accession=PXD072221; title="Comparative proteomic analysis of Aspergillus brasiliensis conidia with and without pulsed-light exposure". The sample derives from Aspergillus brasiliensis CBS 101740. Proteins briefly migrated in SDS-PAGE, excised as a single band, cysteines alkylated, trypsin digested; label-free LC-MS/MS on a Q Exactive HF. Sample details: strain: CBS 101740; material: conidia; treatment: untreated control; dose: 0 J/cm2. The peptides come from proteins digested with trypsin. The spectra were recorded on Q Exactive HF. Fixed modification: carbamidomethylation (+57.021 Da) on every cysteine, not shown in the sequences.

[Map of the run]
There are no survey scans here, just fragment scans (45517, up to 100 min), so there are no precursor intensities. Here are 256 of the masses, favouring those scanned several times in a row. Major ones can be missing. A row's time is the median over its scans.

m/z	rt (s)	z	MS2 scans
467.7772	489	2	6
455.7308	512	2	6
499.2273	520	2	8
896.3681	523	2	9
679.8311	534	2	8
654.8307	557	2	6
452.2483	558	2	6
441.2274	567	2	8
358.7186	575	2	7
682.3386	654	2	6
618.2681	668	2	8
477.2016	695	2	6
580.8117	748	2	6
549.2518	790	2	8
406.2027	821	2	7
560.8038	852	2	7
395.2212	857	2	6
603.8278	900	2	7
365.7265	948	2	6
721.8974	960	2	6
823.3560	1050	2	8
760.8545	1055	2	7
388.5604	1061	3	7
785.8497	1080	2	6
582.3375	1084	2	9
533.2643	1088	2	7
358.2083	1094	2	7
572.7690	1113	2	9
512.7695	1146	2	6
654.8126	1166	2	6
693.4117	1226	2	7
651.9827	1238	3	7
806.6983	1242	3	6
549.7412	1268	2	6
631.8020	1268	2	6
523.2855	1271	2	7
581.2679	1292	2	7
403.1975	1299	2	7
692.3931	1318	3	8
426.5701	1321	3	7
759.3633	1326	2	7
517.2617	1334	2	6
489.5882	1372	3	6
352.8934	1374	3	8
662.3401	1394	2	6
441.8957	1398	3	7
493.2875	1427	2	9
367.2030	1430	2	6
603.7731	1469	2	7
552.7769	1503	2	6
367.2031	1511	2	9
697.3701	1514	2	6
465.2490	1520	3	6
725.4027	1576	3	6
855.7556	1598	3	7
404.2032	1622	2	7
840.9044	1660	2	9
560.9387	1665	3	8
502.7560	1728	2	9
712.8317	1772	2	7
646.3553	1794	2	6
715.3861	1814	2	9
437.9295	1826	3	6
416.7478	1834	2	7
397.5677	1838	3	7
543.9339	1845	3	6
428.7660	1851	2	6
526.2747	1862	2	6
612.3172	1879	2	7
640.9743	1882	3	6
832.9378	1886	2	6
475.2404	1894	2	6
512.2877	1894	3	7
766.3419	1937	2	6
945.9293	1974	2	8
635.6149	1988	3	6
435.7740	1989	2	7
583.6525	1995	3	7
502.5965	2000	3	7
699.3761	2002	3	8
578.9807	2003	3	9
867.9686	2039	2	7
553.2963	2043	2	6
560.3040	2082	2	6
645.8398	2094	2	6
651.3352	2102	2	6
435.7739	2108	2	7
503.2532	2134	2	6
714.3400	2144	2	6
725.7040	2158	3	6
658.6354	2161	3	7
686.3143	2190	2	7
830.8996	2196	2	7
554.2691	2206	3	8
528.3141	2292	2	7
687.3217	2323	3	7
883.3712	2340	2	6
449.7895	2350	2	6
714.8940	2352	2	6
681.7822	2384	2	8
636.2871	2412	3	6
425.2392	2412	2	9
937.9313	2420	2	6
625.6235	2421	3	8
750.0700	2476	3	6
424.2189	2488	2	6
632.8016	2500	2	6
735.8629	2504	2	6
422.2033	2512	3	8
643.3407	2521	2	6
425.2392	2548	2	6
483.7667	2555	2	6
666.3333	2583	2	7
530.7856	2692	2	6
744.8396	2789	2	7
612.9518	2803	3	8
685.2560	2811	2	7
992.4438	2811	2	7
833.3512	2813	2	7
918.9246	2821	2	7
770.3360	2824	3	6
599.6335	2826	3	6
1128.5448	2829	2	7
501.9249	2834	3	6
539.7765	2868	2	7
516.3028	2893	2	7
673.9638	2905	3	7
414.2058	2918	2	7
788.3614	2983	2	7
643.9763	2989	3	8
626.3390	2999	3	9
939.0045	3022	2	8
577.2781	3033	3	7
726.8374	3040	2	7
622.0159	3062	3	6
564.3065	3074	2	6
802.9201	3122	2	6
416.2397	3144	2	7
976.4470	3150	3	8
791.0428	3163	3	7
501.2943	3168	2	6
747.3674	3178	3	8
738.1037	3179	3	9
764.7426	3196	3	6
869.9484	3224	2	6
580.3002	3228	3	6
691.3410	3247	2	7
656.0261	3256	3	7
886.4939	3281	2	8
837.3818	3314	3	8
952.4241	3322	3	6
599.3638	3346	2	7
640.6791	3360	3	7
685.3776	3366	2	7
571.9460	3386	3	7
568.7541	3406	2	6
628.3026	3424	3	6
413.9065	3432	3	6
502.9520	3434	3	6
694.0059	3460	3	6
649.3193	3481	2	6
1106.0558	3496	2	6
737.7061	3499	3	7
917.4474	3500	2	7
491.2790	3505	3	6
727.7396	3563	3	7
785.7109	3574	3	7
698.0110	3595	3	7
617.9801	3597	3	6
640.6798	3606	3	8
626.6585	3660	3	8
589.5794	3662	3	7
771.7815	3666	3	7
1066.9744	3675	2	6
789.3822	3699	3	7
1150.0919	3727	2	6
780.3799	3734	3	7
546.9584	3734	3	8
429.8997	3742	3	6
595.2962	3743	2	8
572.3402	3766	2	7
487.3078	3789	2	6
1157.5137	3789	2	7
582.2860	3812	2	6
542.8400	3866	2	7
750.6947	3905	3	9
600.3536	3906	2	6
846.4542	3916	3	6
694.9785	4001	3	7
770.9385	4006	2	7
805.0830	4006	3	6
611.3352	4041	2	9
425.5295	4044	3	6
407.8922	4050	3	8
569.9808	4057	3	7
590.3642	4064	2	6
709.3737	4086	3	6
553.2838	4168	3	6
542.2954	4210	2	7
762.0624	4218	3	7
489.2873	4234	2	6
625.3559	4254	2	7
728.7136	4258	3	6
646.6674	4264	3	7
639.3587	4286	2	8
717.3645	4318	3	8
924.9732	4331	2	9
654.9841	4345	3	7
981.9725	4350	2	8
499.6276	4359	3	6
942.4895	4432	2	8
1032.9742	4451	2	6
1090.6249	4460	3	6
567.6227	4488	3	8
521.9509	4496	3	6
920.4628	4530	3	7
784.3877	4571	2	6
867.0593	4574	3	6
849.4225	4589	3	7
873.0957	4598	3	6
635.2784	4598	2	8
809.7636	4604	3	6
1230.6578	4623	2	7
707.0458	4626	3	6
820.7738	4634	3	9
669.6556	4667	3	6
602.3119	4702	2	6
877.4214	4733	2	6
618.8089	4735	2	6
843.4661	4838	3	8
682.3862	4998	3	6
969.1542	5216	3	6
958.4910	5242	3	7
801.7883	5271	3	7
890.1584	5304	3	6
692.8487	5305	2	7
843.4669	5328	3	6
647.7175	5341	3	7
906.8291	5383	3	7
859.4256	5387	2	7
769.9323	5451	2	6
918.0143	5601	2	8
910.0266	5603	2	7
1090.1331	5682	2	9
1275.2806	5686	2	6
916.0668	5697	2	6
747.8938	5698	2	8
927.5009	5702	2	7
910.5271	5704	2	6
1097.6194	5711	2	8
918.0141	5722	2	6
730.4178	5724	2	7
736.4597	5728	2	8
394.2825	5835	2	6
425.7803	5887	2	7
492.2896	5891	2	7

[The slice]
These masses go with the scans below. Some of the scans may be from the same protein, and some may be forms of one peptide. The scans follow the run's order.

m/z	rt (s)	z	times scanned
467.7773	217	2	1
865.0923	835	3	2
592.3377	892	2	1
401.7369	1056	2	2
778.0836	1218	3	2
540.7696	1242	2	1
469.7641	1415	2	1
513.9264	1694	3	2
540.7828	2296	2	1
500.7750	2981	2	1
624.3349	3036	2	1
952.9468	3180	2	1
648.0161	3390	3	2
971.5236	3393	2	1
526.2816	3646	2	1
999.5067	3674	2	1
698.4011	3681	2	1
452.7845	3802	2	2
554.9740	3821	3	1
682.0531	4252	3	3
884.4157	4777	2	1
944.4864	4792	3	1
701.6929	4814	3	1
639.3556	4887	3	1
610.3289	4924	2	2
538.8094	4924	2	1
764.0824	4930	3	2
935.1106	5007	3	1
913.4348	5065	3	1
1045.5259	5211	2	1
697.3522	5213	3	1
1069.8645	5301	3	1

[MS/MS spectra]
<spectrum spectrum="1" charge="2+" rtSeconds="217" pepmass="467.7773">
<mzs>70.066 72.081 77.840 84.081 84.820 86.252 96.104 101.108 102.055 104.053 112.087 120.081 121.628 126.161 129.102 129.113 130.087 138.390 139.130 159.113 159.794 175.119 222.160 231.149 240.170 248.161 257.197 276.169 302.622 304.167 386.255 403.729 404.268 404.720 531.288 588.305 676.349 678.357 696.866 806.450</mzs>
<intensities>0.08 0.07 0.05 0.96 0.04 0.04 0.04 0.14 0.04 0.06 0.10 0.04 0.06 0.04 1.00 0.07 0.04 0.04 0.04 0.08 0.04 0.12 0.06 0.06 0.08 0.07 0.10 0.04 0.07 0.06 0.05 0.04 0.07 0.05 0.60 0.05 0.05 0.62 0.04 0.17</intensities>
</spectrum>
Best match: KKFPTSAR (0.99)
From: BTB domain transcription factor (ASPBRDRAFT_178093, A0A1L9UKB6)
Fragment matches:
175.119	y1
531.288	y5
678.357	y6
806.450	y7
403.729	y7++
257.197	b2
404.268	b3
240.170	b2-NH3
386.255	b3-H2O
101.108	a1
70.066	immonium P
84.081	immonium K-NH3
112.087	immonium R-NH3
120.081	immonium F
129.113	immonium R

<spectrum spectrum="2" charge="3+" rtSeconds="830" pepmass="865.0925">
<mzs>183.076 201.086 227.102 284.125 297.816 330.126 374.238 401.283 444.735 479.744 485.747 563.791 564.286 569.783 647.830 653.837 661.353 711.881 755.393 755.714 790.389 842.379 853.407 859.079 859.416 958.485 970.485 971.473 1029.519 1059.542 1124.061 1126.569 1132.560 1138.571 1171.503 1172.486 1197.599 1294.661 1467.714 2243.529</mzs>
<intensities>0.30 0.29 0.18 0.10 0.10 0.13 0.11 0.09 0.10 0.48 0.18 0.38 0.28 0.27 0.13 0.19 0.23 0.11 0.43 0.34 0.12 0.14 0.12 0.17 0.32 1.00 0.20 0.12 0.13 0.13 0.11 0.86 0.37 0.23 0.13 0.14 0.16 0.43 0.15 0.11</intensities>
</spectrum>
Best match: EAEPETKQEEKPAPAPAEGTEAGVK (0.90)
From: BTB domain transcription factor (ASPBRDRAFT_178093, A0A1L9UKB6)
Fragment matches:
374.238	y4
661.353	y7
790.389	y8
958.485	y10
479.744	y10++
1029.519	y11
1126.569	y12
563.791	y12++
1197.599	y13
1294.661	y14
647.830	y14++
711.881	y15++
1132.560	y22++
201.086	b2
330.126	b3
1171.503	b10
1467.714	b13
1124.061	y22-NH3++
183.076	b2-H2O
859.079	parent-H2O+++
859.416	parent-NH3+++
227.102	internal-EP

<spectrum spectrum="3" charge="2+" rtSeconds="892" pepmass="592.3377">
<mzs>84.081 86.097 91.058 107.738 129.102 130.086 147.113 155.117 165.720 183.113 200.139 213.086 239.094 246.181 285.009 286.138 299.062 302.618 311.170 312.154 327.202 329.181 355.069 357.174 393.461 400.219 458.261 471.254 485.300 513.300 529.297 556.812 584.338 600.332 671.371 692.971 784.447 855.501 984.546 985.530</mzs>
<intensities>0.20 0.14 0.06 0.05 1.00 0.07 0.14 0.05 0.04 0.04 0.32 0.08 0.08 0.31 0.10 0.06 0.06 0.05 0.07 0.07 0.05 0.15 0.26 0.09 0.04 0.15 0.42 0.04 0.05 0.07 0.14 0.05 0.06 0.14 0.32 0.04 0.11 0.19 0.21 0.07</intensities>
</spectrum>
Best match: AKEAIAAAPDVK (0.99)
From: BTB domain transcription factor (ASPBRDRAFT_178093, A0A1L9UKB6)
Fragment matches:
147.113	y1
246.181	y2
458.261	y4
529.297	y5
600.332	y6
671.371	y7
784.447	y8
855.501	y9
984.546	y10
556.812	y11++
200.139	b2
329.181	b3
400.219	b4
513.300	b5
584.338	b6
129.102	y1-H2O
130.086	y1-NH3
183.113	b2-NH3
311.170	b3-H2O
312.154	b3-NH3
213.086	internal-PD
327.202	internal-AIAA
84.081	immonium K-NH3
86.097	immonium L/I

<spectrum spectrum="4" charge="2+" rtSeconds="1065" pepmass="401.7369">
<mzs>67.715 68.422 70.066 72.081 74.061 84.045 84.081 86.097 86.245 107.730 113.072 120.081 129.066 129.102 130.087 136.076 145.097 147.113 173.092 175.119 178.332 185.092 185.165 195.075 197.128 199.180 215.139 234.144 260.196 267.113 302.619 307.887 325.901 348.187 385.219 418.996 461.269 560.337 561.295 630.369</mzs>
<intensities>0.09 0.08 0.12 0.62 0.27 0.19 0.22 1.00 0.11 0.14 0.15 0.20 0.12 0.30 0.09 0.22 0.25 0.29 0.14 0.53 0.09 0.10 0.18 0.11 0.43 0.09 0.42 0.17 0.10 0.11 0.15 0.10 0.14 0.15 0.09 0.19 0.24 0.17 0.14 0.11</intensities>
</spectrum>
Best match: EIVLNSK (0.90)
From: Aminopeptidase (ASPBRDRAFT_45582, A0A1L9UCC8)
Fragment matches:
147.113	y1
234.144	y2
348.187	y3
461.269	y4
560.337	y5
129.102	y1-H2O
130.087	y1-NH3
215.139	a2
72.081	immonium V
84.045	immonium E-H2O
84.081	immonium K-NH3
86.097	immonium L/I

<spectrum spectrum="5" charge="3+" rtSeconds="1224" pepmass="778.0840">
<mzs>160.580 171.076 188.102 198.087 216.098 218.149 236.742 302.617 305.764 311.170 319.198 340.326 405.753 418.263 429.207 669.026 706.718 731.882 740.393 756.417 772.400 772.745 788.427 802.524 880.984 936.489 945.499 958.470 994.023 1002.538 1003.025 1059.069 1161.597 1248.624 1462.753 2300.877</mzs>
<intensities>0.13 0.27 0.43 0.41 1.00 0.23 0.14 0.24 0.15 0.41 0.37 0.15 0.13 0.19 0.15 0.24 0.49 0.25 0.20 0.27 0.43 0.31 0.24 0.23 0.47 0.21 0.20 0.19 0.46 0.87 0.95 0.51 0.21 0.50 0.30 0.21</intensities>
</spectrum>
Best match: not identified

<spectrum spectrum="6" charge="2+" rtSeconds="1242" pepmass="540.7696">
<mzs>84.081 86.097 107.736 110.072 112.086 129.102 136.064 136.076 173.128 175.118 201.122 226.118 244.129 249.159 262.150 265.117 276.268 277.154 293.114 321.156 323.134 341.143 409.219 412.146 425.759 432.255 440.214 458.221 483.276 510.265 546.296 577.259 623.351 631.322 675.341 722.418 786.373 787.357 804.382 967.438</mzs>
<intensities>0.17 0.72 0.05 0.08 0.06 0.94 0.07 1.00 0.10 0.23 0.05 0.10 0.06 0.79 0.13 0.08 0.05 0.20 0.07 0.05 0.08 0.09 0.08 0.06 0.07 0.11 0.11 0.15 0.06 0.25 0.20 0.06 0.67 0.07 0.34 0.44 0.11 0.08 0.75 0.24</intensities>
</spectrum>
Best match: LYEENGISR (0.99)
From: Transaldolase (ASPBRDRAFT_175619, A0A1L9ULK4)
Fragment matches:
175.118	y1
262.150	y2
432.255	y4
546.296	y5
675.341	y6
804.382	y7
967.438	y8
277.154	b2
786.373	y7-H2O
787.357	y7-NH3
249.159	a2
173.128	internal-IS-CO
201.122	internal-IS
265.117	internal-YE-CO
293.114	internal-YE
86.097	immonium L/I
112.086	immonium R-NH3
136.076	immonium Y
Probably co-isolated: DDKVITAYR, 2+, precursor 540.79. Ions: y3 409.219, b4 458.221, y4 510.265, y5 623.351, y6 722.418

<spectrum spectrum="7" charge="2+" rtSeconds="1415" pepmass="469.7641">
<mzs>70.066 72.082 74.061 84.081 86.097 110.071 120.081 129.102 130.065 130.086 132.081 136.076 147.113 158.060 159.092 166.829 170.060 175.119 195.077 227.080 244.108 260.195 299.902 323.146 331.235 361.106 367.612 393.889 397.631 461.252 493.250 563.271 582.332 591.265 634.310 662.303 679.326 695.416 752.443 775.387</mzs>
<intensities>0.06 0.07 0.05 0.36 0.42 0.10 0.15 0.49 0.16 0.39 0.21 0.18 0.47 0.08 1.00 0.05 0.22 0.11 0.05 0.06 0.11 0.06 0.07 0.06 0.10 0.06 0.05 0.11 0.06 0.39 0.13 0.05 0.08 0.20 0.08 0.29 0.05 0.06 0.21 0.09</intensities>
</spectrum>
Best match: WGINHALK (0.99)
From: Pyruvate kinase (ASPBRDRAFT_29814, A0A1L9UMT3)
Fragment matches:
147.113	y1
260.195	y2
331.235	y3
582.332	y5
695.416	y6
752.443	y7
244.108	b2
679.326	b6
129.102	y1-H2O
130.086	y1-NH3
591.265	b5-NH3
662.303	b6-NH3
775.387	b7-NH3
461.252	parent-NH3++
323.146	internal-NHA
84.081	immonium K-NH3
86.097	immonium L/I
110.071	immonium H
159.092	immonium W

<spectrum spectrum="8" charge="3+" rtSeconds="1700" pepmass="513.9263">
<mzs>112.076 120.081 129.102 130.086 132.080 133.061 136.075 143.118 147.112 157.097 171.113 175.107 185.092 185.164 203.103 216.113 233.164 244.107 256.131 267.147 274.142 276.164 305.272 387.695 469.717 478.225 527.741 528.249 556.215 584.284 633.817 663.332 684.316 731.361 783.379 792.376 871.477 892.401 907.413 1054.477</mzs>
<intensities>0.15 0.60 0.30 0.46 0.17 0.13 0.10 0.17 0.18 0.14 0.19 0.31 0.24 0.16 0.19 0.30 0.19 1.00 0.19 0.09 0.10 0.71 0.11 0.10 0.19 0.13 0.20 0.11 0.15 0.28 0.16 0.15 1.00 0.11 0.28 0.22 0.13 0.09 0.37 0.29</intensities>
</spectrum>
Best match: TTAVLFDEGKSDTR (0.99)
From: Aminopeptidase (ASPBRDRAFT_45582, A0A1L9UCC8)
Fragment matches:
276.164	y2
478.225	y4
663.332	y6
792.376	y7
907.413	y8
1054.477	y9
527.741	y9++
584.284	y10++
633.817	y11++
203.103	b2
274.142	b3
387.695	y7-H2O++
185.092	b2-H2O
256.131	b3-H2O
175.107	a2
143.118	internal-AV-CO
171.113	internal-AV
120.081	immonium F

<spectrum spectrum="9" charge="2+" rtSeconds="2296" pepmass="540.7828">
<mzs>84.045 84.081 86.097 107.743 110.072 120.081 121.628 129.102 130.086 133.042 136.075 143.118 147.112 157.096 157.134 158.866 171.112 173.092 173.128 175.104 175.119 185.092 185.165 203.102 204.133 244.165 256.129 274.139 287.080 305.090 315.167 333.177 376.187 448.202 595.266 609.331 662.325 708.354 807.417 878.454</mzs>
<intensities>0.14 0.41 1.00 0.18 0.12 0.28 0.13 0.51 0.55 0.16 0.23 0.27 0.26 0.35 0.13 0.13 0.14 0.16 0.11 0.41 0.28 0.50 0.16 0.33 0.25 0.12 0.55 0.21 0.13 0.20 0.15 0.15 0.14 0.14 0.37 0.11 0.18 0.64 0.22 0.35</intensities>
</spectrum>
Against scan 8, the neutral mass is about 459.21 Da lighter. Recurring here: that scan's b2 and b3. Shifted by that mass: scan 8's y7 to 333.177 (y3 here), y8 to 448.202 (y4 here), y9 to 595.266 (y5 here).
Best match: TTAVLFDEGK (0.99)
From: Aminopeptidase (ASPBRDRAFT_45582, A0A1L9UCC8)
Fragment matches:
147.112	y1
204.133	y2
333.177	y3
448.202	y4
595.266	y5
708.354	y6
807.417	y7
878.454	y8
203.102	b2
274.139	b3
129.102	y1-H2O
130.086	y1-NH3
315.167	y3-H2O
185.092	b2-H2O
256.129	b3-H2O
143.118	internal-AV-CO
171.112	internal-AV
173.092	internal-TA
376.187	internal-LFD
84.045	immonium E-H2O
84.081	immonium K-NH3
86.097	immonium L/I
120.081	immonium F

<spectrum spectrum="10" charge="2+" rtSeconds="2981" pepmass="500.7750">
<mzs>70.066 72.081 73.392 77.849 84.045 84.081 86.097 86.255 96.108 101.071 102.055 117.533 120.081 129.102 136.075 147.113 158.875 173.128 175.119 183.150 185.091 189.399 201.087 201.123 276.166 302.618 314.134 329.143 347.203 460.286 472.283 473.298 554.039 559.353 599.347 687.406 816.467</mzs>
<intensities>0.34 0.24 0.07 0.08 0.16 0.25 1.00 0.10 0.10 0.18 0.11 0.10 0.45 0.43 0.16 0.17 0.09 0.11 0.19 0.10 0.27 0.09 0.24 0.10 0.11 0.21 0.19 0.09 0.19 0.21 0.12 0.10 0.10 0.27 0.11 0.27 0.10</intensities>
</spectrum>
Best match: (+42.01)-AAEQVLATR (0.99)
From: HD domain-containing protein (ASPBRDRAFT_49245, A0A1L9U2V6)
Fragment matches:
175.119	y1
276.166	y2
347.203	y3
460.286	y4
559.353	y5
185.091	b2
314.134	b3
201.087	internal-AE
329.143	internal-AEQ
72.081	immonium V
84.045	immonium E-H2O
86.097	immonium L/I
101.071	immonium Q
102.055	immonium E

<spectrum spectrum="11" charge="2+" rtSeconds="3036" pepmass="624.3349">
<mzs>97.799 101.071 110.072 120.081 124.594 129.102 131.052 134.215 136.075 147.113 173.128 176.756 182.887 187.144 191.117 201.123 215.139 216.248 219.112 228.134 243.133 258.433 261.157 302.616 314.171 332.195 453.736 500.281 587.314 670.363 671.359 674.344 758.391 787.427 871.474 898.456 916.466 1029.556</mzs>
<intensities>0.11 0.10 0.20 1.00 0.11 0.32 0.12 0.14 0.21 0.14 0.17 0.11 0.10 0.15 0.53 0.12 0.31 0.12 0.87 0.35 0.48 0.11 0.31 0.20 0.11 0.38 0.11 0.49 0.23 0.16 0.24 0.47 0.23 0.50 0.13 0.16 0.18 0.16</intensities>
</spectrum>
Best match: FALELSSPAANK (0.99)
From: Aminopeptidase (ASPBRDRAFT_45582, A0A1L9UCC8)
Fragment matches:
147.113	y1
261.157	y2
500.281	y5
587.314	y6
674.344	y7
787.427	y8
1029.556	y10
219.112	b2
332.195	b3
916.466	b9
129.102	y1-H2O
898.456	b9-H2O
191.117	a2
173.128	internal-LS-CO
201.123	internal-LS
215.139	internal-LE-CO
243.133	internal-LE
314.171	internal-ALE
120.081	immonium F

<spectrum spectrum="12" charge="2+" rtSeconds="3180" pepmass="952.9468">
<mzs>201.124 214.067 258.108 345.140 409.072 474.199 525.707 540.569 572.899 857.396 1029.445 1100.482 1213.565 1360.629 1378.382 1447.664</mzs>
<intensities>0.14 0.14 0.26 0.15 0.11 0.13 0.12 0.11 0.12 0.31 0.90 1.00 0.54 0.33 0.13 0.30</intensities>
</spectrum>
Best match: SLQESFIAGDTYETSTR (0.90)
From: BTB domain transcription factor (ASPBRDRAFT_178093, A0A1L9UKB6)
Fragment matches:
857.396	y7
1029.445	y9
1100.482	y10
1213.565	y11
1360.629	y12
1447.664	y13
201.124	b2
258.108	internal-QE
345.140	internal-QES

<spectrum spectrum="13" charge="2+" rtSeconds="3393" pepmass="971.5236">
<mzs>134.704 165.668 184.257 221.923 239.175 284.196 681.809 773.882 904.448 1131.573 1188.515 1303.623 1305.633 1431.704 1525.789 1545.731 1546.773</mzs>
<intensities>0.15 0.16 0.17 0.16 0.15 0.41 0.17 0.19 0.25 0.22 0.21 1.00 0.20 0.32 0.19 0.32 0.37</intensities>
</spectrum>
Best match: LGIINKGDNIVCVQGWR (0.90)
From: Pyruvate kinase (ASPBRDRAFT_29814, A0A1L9UMT3)
Fragment matches:
904.448	y7
1131.573	y9
1303.623	y11
1431.704	y12
1545.731	y13
284.196	b3

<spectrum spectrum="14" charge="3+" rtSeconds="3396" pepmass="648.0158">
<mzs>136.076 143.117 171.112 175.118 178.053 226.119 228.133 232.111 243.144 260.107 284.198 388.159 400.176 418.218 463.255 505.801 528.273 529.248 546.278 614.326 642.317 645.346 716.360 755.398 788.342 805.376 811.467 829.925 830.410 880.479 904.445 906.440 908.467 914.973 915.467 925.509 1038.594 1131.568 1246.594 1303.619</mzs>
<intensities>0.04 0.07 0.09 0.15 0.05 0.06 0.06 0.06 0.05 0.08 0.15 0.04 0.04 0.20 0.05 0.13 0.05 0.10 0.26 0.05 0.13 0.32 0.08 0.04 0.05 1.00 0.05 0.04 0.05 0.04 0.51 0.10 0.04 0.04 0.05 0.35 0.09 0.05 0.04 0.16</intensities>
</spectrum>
The same neutral mass as scan 13, at another charge and at about the same time. Shared peaks include that scan's b3, y7, y9 and y11.
Best match: LGIINKGDNIVCVQGWR (0.99)
From: Pyruvate kinase (ASPBRDRAFT_29814, A0A1L9UMT3)
Fragment matches:
175.118	y1
418.218	y3
546.278	y4
645.346	y5
805.376	y6
904.445	y7
1131.568	y9
1246.594	y10
1303.619	y11
716.360	y12++
829.925	y14++
914.973	y16++
171.112	b2
284.198	b3
811.467	b8
925.509	b9
463.255	b9++
1038.594	b10
529.248	y4-NH3
788.342	y6-NH3
143.117	a2
228.133	internal-IN
232.111	internal-VC-CO
243.144	internal-NK
260.107	internal-VC
915.467	y16++ 13C

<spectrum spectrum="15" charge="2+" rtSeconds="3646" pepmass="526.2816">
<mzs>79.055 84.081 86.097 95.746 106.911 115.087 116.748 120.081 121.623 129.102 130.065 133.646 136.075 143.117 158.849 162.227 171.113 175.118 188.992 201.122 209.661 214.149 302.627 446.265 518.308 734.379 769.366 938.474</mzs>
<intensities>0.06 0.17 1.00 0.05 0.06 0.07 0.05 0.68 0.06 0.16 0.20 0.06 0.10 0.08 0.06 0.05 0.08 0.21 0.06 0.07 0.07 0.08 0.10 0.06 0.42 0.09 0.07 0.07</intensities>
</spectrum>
Best match: LGFTDPVFR (0.99)
From: FMN hydroxy acid dehydrogenase domain-containing protein (ASPBRDRAFT_678440, A0A1L9UE76)
Fragment matches:
175.118	y1
518.308	y4
734.379	y6
938.474	y8
171.113	b2
143.117	a2
86.097	immonium L/I
120.081	immonium F

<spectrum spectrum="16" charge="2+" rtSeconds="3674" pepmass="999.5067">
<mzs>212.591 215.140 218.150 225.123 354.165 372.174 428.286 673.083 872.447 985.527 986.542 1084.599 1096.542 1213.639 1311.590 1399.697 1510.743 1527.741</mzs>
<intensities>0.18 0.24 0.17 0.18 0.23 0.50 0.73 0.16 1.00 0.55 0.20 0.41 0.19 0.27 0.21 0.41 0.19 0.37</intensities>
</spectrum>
Best match: EIEVQDAEVLGNDGTPLAK (0.99)
From: Aminopeptidase (ASPBRDRAFT_45582, A0A1L9UCC8)
Fragment matches:
218.150	y2
428.286	y4
872.447	y9
985.527	y10
1084.599	y11
1213.639	y12
1399.697	y14
1527.741	y15
372.174	b3
1510.743	y15-NH3
225.123	b2-H2O
354.165	b3-H2O
215.140	a2

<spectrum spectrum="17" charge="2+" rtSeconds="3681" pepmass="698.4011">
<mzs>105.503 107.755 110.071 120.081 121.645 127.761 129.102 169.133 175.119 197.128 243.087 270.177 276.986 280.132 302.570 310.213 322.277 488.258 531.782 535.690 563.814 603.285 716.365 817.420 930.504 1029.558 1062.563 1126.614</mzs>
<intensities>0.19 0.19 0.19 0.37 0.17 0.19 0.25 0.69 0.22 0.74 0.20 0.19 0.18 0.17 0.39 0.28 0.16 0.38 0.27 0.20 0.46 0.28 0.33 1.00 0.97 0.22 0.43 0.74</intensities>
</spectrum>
Best match: LGVPVITLDQQGR (0.99)
From: Pre-mRNA-splicing factor (ASPBRDRAFT_49832, A0A1L9UYQ1)
Fragment matches:
175.119	y1
488.258	y4
603.285	y5
716.365	y6
817.420	y7
930.504	y8
1029.558	y9
1126.614	y10
563.814	y10++
270.177	b3
169.133	internal-VP-CO
197.128	internal-VP
310.213	internal-PVI

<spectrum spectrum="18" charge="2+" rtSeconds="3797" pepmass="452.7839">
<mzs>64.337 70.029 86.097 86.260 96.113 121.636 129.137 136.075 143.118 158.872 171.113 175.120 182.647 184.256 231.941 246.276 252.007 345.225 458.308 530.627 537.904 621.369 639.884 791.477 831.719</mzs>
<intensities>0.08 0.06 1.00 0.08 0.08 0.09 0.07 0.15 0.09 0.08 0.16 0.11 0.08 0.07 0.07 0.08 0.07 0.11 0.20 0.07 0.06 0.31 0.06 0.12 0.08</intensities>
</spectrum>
Best match: LGLYILGR (0.99)
From: Pre-mRNA-splicing factor (ASPBRDRAFT_49832, A0A1L9UYQ1)
Fragment matches:
175.120	y1
345.225	y3
458.308	y4
621.369	y5
791.477	y7
171.113	b2
143.118	a2
86.097	immonium L/I
136.075	immonium Y

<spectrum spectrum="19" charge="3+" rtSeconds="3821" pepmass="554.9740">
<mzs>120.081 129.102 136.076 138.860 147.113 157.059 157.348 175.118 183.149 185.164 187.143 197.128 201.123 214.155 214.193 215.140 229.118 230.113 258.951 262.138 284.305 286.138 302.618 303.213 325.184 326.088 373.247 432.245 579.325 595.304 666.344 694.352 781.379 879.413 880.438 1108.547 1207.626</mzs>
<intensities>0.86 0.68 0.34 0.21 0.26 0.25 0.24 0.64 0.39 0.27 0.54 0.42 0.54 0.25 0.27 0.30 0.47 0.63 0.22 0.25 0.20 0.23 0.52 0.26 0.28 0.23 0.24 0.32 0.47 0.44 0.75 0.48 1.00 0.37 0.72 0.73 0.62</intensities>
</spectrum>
Best match: ITQIVEVVSDFEKR (0.99)
From: RNA helicase (ASPBRDRAFT_117368, A0A1L9UXX7)
Fragment matches:
175.118	y1
303.213	y2
579.325	y4
694.352	y5
781.379	y6
880.438	y7
1108.547	y9
1207.626	y10
215.140	b2
595.304	y10-H2O++
197.128	b2-H2O
325.184	b3-H2O
187.143	a2
201.123	internal-VE-CO
229.118	internal-VE
230.113	internal-TQ
120.081	immonium F

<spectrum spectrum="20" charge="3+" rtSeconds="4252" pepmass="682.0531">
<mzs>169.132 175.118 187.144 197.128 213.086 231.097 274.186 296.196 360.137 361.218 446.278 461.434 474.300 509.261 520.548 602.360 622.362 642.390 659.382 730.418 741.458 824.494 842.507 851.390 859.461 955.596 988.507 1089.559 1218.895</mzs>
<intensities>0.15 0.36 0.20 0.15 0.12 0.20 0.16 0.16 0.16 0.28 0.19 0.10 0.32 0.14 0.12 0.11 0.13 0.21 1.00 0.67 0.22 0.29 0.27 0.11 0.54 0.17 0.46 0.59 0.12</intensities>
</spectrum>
Best match: KIGFPVVTITEEAGQLSVR (0.99)
From: Aminopeptidase (ASPBRDRAFT_45582, A0A1L9UCC8)
Fragment matches:
175.118	y1
274.186	y2
361.218	y3
474.300	y4
602.360	y5
659.382	y6
730.418	y7
859.461	y8
988.507	y9
1089.559	y10
446.278	b4
642.390	b6
741.458	b7
842.507	b8
955.596	b9
824.494	b8-H2O
169.132	internal-PV-CO
197.128	internal-PV
213.086	internal-TE-H2O
231.097	internal-TE
296.196	internal-PVV
360.137	internal-TEE

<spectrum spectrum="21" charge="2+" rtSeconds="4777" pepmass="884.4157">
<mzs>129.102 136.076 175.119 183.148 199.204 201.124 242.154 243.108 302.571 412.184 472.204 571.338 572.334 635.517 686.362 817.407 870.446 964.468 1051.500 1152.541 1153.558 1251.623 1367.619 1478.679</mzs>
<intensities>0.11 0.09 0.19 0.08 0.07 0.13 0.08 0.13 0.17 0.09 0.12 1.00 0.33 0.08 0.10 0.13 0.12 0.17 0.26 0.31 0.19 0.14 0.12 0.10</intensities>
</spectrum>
Best match: ASNQDVTSFMDPWIR as its M+1 isotope (0.98)
From: Aminopeptidase (ASPBRDRAFT_45582, A0A1L9UCC8)
Fragment matches:
175.119	y1
571.338	y4
686.362	y5
817.407	y6
964.468	y7
1051.500	y8
1152.541	y9
1251.623	y10
201.124	internal-VT
243.108	internal-NQ

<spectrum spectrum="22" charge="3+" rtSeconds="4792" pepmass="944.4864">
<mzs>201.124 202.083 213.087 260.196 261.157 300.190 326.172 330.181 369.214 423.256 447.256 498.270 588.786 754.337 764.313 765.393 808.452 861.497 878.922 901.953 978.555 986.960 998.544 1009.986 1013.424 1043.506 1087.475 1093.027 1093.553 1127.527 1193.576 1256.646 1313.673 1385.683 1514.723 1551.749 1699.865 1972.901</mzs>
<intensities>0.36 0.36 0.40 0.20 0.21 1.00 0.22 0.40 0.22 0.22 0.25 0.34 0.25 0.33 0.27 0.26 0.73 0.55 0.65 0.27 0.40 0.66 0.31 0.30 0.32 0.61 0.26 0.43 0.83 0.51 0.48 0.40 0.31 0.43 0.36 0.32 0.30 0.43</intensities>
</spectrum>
Best match: SVIFSIVISEGGQEEYDAVKQEYLK (0.98)
From: Aminopeptidase (ASPBRDRAFT_45582, A0A1L9UCC8)
Fragment matches:
260.196	y2
423.256	y3
808.452	y6
978.555	y8
1256.646	y10
1385.683	y11
1514.723	y12
878.922	y15++
1972.901	y17
986.960	y17++
1043.506	y18++
1093.027	y19++
300.190	b3
447.256	b4
261.157	internal-IF

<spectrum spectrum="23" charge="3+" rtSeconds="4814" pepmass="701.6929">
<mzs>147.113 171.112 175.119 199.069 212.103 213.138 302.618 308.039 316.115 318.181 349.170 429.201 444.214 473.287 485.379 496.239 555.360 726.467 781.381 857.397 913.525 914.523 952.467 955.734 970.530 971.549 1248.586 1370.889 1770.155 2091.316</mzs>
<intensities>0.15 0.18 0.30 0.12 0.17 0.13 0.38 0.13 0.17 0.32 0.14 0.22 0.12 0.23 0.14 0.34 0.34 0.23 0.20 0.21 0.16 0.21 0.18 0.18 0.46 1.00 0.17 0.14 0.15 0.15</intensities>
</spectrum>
Best match: AKDAELVKDYLDFVFSDK (0.90)
From: Aminopeptidase (ASPBRDRAFT_45582, A0A1L9UCC8)
Fragment matches:
147.113	y1
349.170	y3
496.239	y4
857.397	y7
429.201	y7++
1248.586	y10
952.467	y16++
970.530	b9
316.115	internal-DAE

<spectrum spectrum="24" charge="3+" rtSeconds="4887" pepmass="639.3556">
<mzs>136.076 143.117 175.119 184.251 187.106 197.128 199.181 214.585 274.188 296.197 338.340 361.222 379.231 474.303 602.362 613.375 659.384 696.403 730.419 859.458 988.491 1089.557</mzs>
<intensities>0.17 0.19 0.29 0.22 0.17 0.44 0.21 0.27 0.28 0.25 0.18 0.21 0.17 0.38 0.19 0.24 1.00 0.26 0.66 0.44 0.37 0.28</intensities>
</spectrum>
Relative to scan 20, this peptide measures about 128.09 Da lighter. Recurring here: that scan's y3, y4, y5, y6, y7, y8, y9 and y10. Moved by the same mass: scan 20's b7 to 613.375 (b6 here).
Best match: IGFPVVTITEEAGQLSVR (0.99)
From: Aminopeptidase (ASPBRDRAFT_45582, A0A1L9UCC8)
Fragment matches:
175.119	y1
274.188	y2
361.222	y3
474.303	y4
602.362	y5
659.384	y6
730.419	y7
859.458	y8
988.491	y9
1089.557	y10
613.375	b6
696.403	b7-H2O
143.117	a2
187.106	internal-SV
197.128	internal-PV
296.197	internal-PVV

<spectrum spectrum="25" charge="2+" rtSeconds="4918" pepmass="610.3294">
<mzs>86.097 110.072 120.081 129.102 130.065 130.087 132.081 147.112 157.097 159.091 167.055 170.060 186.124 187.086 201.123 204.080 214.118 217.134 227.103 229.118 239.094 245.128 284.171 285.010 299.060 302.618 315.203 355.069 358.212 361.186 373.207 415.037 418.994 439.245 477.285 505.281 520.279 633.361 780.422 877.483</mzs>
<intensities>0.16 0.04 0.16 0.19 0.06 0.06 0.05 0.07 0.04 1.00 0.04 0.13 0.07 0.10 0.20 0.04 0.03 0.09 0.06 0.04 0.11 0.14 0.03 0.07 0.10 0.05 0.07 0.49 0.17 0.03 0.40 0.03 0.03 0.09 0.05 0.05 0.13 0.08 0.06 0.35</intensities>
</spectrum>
Best match: GVWPFLFPEK (0.99)
From: Pyruvate kinase (ASPBRDRAFT_29814, A0A1L9UMT3)
Fragment matches:
147.112	y1
373.207	y3
520.279	y4
633.361	y5
780.422	y6
877.483	y7
439.245	y7++
157.097	b2
130.087	y1-NH3
129.102	a2
217.134	internal-PF-CO
227.103	internal-PE
245.128	internal-PF
358.212	internal-PFL
505.281	internal-PFLF
86.097	immonium L/I
120.081	immonium F
159.091	immonium W

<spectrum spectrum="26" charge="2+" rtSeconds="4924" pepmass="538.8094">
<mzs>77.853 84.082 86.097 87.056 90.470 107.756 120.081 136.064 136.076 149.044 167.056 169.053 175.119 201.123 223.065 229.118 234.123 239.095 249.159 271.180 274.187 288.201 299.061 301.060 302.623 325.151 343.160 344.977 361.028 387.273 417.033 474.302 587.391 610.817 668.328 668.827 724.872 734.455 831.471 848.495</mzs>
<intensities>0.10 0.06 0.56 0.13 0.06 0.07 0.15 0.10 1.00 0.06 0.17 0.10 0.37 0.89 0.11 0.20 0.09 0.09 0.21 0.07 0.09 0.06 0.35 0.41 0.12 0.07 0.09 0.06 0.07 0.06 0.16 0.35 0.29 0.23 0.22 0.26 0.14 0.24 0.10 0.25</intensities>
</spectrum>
Best match: DLNFLSVIR (0.99)
From: Pre-mRNA-splicing factor (ASPBRDRAFT_49832, A0A1L9UYQ1)
Fragment matches:
175.119	y1
288.201	y2
387.273	y3
474.302	y4
587.391	y5
734.455	y6
848.495	y7
229.118	b2
343.160	b3
271.180	y2-NH3
831.471	y7-NH3
325.151	b3-H2O
201.123	a2
86.097	immonium L/I
87.056	immonium N
120.081	immonium F

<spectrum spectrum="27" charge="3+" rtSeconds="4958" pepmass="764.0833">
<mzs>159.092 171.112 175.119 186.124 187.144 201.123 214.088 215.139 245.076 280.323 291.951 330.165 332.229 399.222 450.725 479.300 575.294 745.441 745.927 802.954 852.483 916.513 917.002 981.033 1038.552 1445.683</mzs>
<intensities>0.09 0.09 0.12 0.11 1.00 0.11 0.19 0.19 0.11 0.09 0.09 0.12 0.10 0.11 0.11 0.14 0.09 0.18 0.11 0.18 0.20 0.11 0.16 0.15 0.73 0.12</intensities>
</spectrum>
Best match: TLDEQVDATLDRLLVEFGKK (0.90)
From: Transaldolase (ASPBRDRAFT_175619, A0A1L9ULK4)
Fragment matches:
332.229	y3
479.300	y4
745.441	y13++
802.954	y14++
852.483	y15++
916.513	y16++
981.033	y17++
1038.552	y18++
215.139	b2
330.165	b3
187.144	a2
186.124	internal-GK
245.076	internal-DE

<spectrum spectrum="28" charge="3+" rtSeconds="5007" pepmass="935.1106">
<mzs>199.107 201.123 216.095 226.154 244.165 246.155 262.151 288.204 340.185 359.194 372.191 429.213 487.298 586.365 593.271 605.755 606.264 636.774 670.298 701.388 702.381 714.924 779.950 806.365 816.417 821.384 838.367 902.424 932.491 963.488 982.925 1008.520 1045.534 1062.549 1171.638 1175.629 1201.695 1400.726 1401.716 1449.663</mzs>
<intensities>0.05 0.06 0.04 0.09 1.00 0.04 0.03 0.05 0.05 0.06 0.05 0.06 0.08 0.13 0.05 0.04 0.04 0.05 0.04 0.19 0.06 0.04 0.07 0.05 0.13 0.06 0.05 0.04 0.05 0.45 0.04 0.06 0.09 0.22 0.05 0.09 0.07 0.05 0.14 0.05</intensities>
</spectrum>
Best match: no confident match

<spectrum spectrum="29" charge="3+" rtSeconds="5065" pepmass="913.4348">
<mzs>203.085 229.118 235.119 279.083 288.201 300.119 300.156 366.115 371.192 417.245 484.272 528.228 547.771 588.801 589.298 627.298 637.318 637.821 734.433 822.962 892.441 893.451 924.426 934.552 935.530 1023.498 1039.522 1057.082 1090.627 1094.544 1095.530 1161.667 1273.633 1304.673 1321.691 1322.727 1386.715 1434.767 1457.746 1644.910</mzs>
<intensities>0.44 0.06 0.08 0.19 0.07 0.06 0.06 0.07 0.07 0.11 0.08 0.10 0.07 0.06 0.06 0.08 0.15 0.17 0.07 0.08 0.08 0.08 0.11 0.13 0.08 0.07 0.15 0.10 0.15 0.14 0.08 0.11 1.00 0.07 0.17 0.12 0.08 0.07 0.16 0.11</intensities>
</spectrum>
Best match: M(+15.99)MSETCLLAEVAIPHFNVFDELR (0.45) / MM(+15.99)SETCLLAEVAIPHFNVFDELR (0.45)
Same sequence; the site is what is uncertain.
From: Pyruvate kinase (ASPBRDRAFT_29814, A0A1L9UMT3)
Fragment matches (top candidate):
288.201	y2
417.245	y3
892.441	y7
1039.522	y8
1273.633	y10
637.318	y10++
1386.715	y11
1457.746	y12
279.083	b2
366.115	b3
229.118	internal-EV
235.119	internal-PH
300.156	internal-AEV
371.192	internal-AEVA
637.821	y10++ 13C
893.451	y7 13C

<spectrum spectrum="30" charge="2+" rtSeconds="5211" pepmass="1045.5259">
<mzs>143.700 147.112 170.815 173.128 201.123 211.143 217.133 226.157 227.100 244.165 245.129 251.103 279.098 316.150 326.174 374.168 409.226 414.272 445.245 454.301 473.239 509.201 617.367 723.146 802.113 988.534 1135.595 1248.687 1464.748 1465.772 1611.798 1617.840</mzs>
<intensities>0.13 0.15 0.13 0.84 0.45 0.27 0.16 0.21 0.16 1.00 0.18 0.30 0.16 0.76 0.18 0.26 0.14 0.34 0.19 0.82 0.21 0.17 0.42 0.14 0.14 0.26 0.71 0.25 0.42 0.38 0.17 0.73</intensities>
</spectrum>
Best match: TVDYFSEIFEIEYPLPK (0.99)
From: Aminopeptidase (ASPBRDRAFT_45582, A0A1L9UCC8)
Fragment matches:
147.112	y1
244.165	y2
454.301	y4
617.367	y5
988.534	y8
1135.595	y9
1248.687	y10
1464.748	y12
201.123	b2
316.150	b3
226.157	y2-H2O
173.128	a2
211.143	internal-PL
251.103	internal-DY-CO
279.098	internal-DY

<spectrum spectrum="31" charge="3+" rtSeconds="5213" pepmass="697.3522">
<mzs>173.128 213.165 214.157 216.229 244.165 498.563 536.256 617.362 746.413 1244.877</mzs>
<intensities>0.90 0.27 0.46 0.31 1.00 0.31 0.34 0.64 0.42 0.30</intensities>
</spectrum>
Best match: TVDYFSEIFEIEYPLPK (0.60)
From: Aminopeptidase (ASPBRDRAFT_45582, A0A1L9UCC8), if the peptide is right
Fragment matches:
244.165	y2
617.362	y5
746.413	y6
173.128	a2

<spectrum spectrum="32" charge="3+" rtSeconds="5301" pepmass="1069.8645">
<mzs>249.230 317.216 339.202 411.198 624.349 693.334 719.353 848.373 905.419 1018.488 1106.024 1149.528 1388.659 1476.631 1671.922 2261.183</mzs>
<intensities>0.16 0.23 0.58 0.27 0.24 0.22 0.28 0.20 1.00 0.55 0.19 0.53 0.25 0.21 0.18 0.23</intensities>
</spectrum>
Best match: WVPLQPEFIDYPNAQFLMIGEATDDLGK (0.90)
From: BTB domain transcription factor (ASPBRDRAFT_178093, A0A1L9UKB6)
Fragment matches:
317.216	y3
719.353	y7
905.419	y9
1018.488	y10
1149.528	y11
1106.024	y20++
624.349	b5
1388.659	b11
339.202	internal-PLQ
411.198	internal-PNAQ

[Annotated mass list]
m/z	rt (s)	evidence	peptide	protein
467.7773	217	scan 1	KKFPTSAR	BTB domain transcription factor (A0A1L9UKB6)
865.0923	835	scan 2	EAEPETKQEEKPAPAPAEGTEAGVK	BTB domain transcription factor (A0A1L9UKB6)
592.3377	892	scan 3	AKEAIAAAPDVK	BTB domain transcription factor (A0A1L9UKB6)
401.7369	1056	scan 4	EIVLNSK	Aminopeptidase (A0A1L9UCC8)
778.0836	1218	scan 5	unknown	-
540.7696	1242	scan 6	LYEENGISR	Transaldolase (A0A1L9ULK4)
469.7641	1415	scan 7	WGINHALK	Pyruvate kinase (A0A1L9UMT3)
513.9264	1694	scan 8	TTAVLFDEGKSDTR	Aminopeptidase (A0A1L9UCC8)
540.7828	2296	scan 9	TTAVLFDEGK	Aminopeptidase (A0A1L9UCC8)
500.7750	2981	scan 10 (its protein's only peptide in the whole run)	(+42.01)-AAEQVLATR	HD domain-containing protein (A0A1L9U2V6) (rests on one peptide)
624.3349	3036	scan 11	FALELSSPAANK	Aminopeptidase (A0A1L9UCC8)
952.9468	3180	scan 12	SLQESFIAGDTYETSTR	BTB domain transcription factor (A0A1L9UKB6)
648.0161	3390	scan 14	LGIINKGDNIVCVQGWR	Pyruvate kinase (A0A1L9UMT3)
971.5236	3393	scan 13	LGIINKGDNIVCVQGWR	Pyruvate kinase (A0A1L9UMT3)
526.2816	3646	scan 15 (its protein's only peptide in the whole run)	LGFTDPVFR	FMN hydroxy acid dehydrogenase domain-containing protein (A0A1L9UE76) (rests on one peptide)
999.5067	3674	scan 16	EIEVQDAEVLGNDGTPLAK	Aminopeptidase (A0A1L9UCC8)
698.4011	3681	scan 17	LGVPVITLDQQGR	Pre-mRNA-splicing factor (A0A1L9UYQ1)
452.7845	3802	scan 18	LGLYILGR	Pre-mRNA-splicing factor (A0A1L9UYQ1)
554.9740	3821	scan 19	ITQIVEVVSDFEKR	RNA helicase (A0A1L9UXX7)
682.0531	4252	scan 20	KIGFPVVTITEEAGQLSVR	Aminopeptidase (A0A1L9UCC8)
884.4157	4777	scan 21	ASNQDVTSFMDPWIR as its M+1 isotope	Aminopeptidase (A0A1L9UCC8)
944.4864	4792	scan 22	SVIFSIVISEGGQEEYDAVKQEYLK	Aminopeptidase (A0A1L9UCC8)
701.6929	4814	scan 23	AKDAELVKDYLDFVFSDK	Aminopeptidase (A0A1L9UCC8)
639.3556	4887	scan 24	IGFPVVTITEEAGQLSVR	Aminopeptidase (A0A1L9UCC8)
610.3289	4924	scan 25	GVWPFLFPEK	Pyruvate kinase (A0A1L9UMT3)
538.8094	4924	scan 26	DLNFLSVIR	Pre-mRNA-splicing factor (A0A1L9UYQ1)
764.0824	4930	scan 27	TLDEQVDATLDRLLVEFGKK	Transaldolase (A0A1L9ULK4)
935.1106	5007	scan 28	unknown	-
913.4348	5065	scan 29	M(+15.99)MSETCLLAEVAIPHFNVFDELR (site uncertain)	Pyruvate kinase (A0A1L9UMT3)
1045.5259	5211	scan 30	TVDYFSEIFEIEYPLPK	Aminopeptidase (A0A1L9UCC8)
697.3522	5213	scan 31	TVDYFSEIFEIEYPLPK (uncertain)	Aminopeptidase (A0A1L9UCC8), if the peptide is right
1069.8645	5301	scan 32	WVPLQPEFIDYPNAQFLMIGEATDDLGK	BTB domain transcription factor (A0A1L9UKB6)

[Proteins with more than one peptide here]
- Scans 1, 2, 3, 12 and 32: 5 peptides of BTB domain transcription factor (ASPBRDRAFT_178093, A0A1L9UKB6). These scans cover residues 210-221, 335-359, 434-441, 457-473 and 561-588 of its 649 residues.
- Scans 4, 8, 9, 11, 16, 20, 21, 22, 23, 24 and 30: 11 peptides of Aminopeptidase (ASPBRDRAFT_45582, A0A1L9UCC8). These scans cover residues 144-169, 354-370, 394-407, 551-584, 737-748, 806-830 and 847-864 of its 976 residues. Scan 31 may belong here too.
- Scans 6 and 27: 2 peptides of Transaldolase (ASPBRDRAFT_175619, A0A1L9ULK4). These scans cover residues 66-85 and 119-127 of its 324 residues.
- Scans 7, 13, 14, 25 and 29: 4 peptides of Pyruvate kinase (ASPBRDRAFT_29814, A0A1L9UMT3). These scans cover residues 361-383, 452-461 and 480-504 of its 526 residues.
- Scans 17, 18 and 26: 3 peptides of Pre-mRNA-splicing factor (ASPBRDRAFT_49832, A0A1L9UYQ1). These scans cover residues 274-282, 1126-1138 and 1299-1306 of its 1420 residues.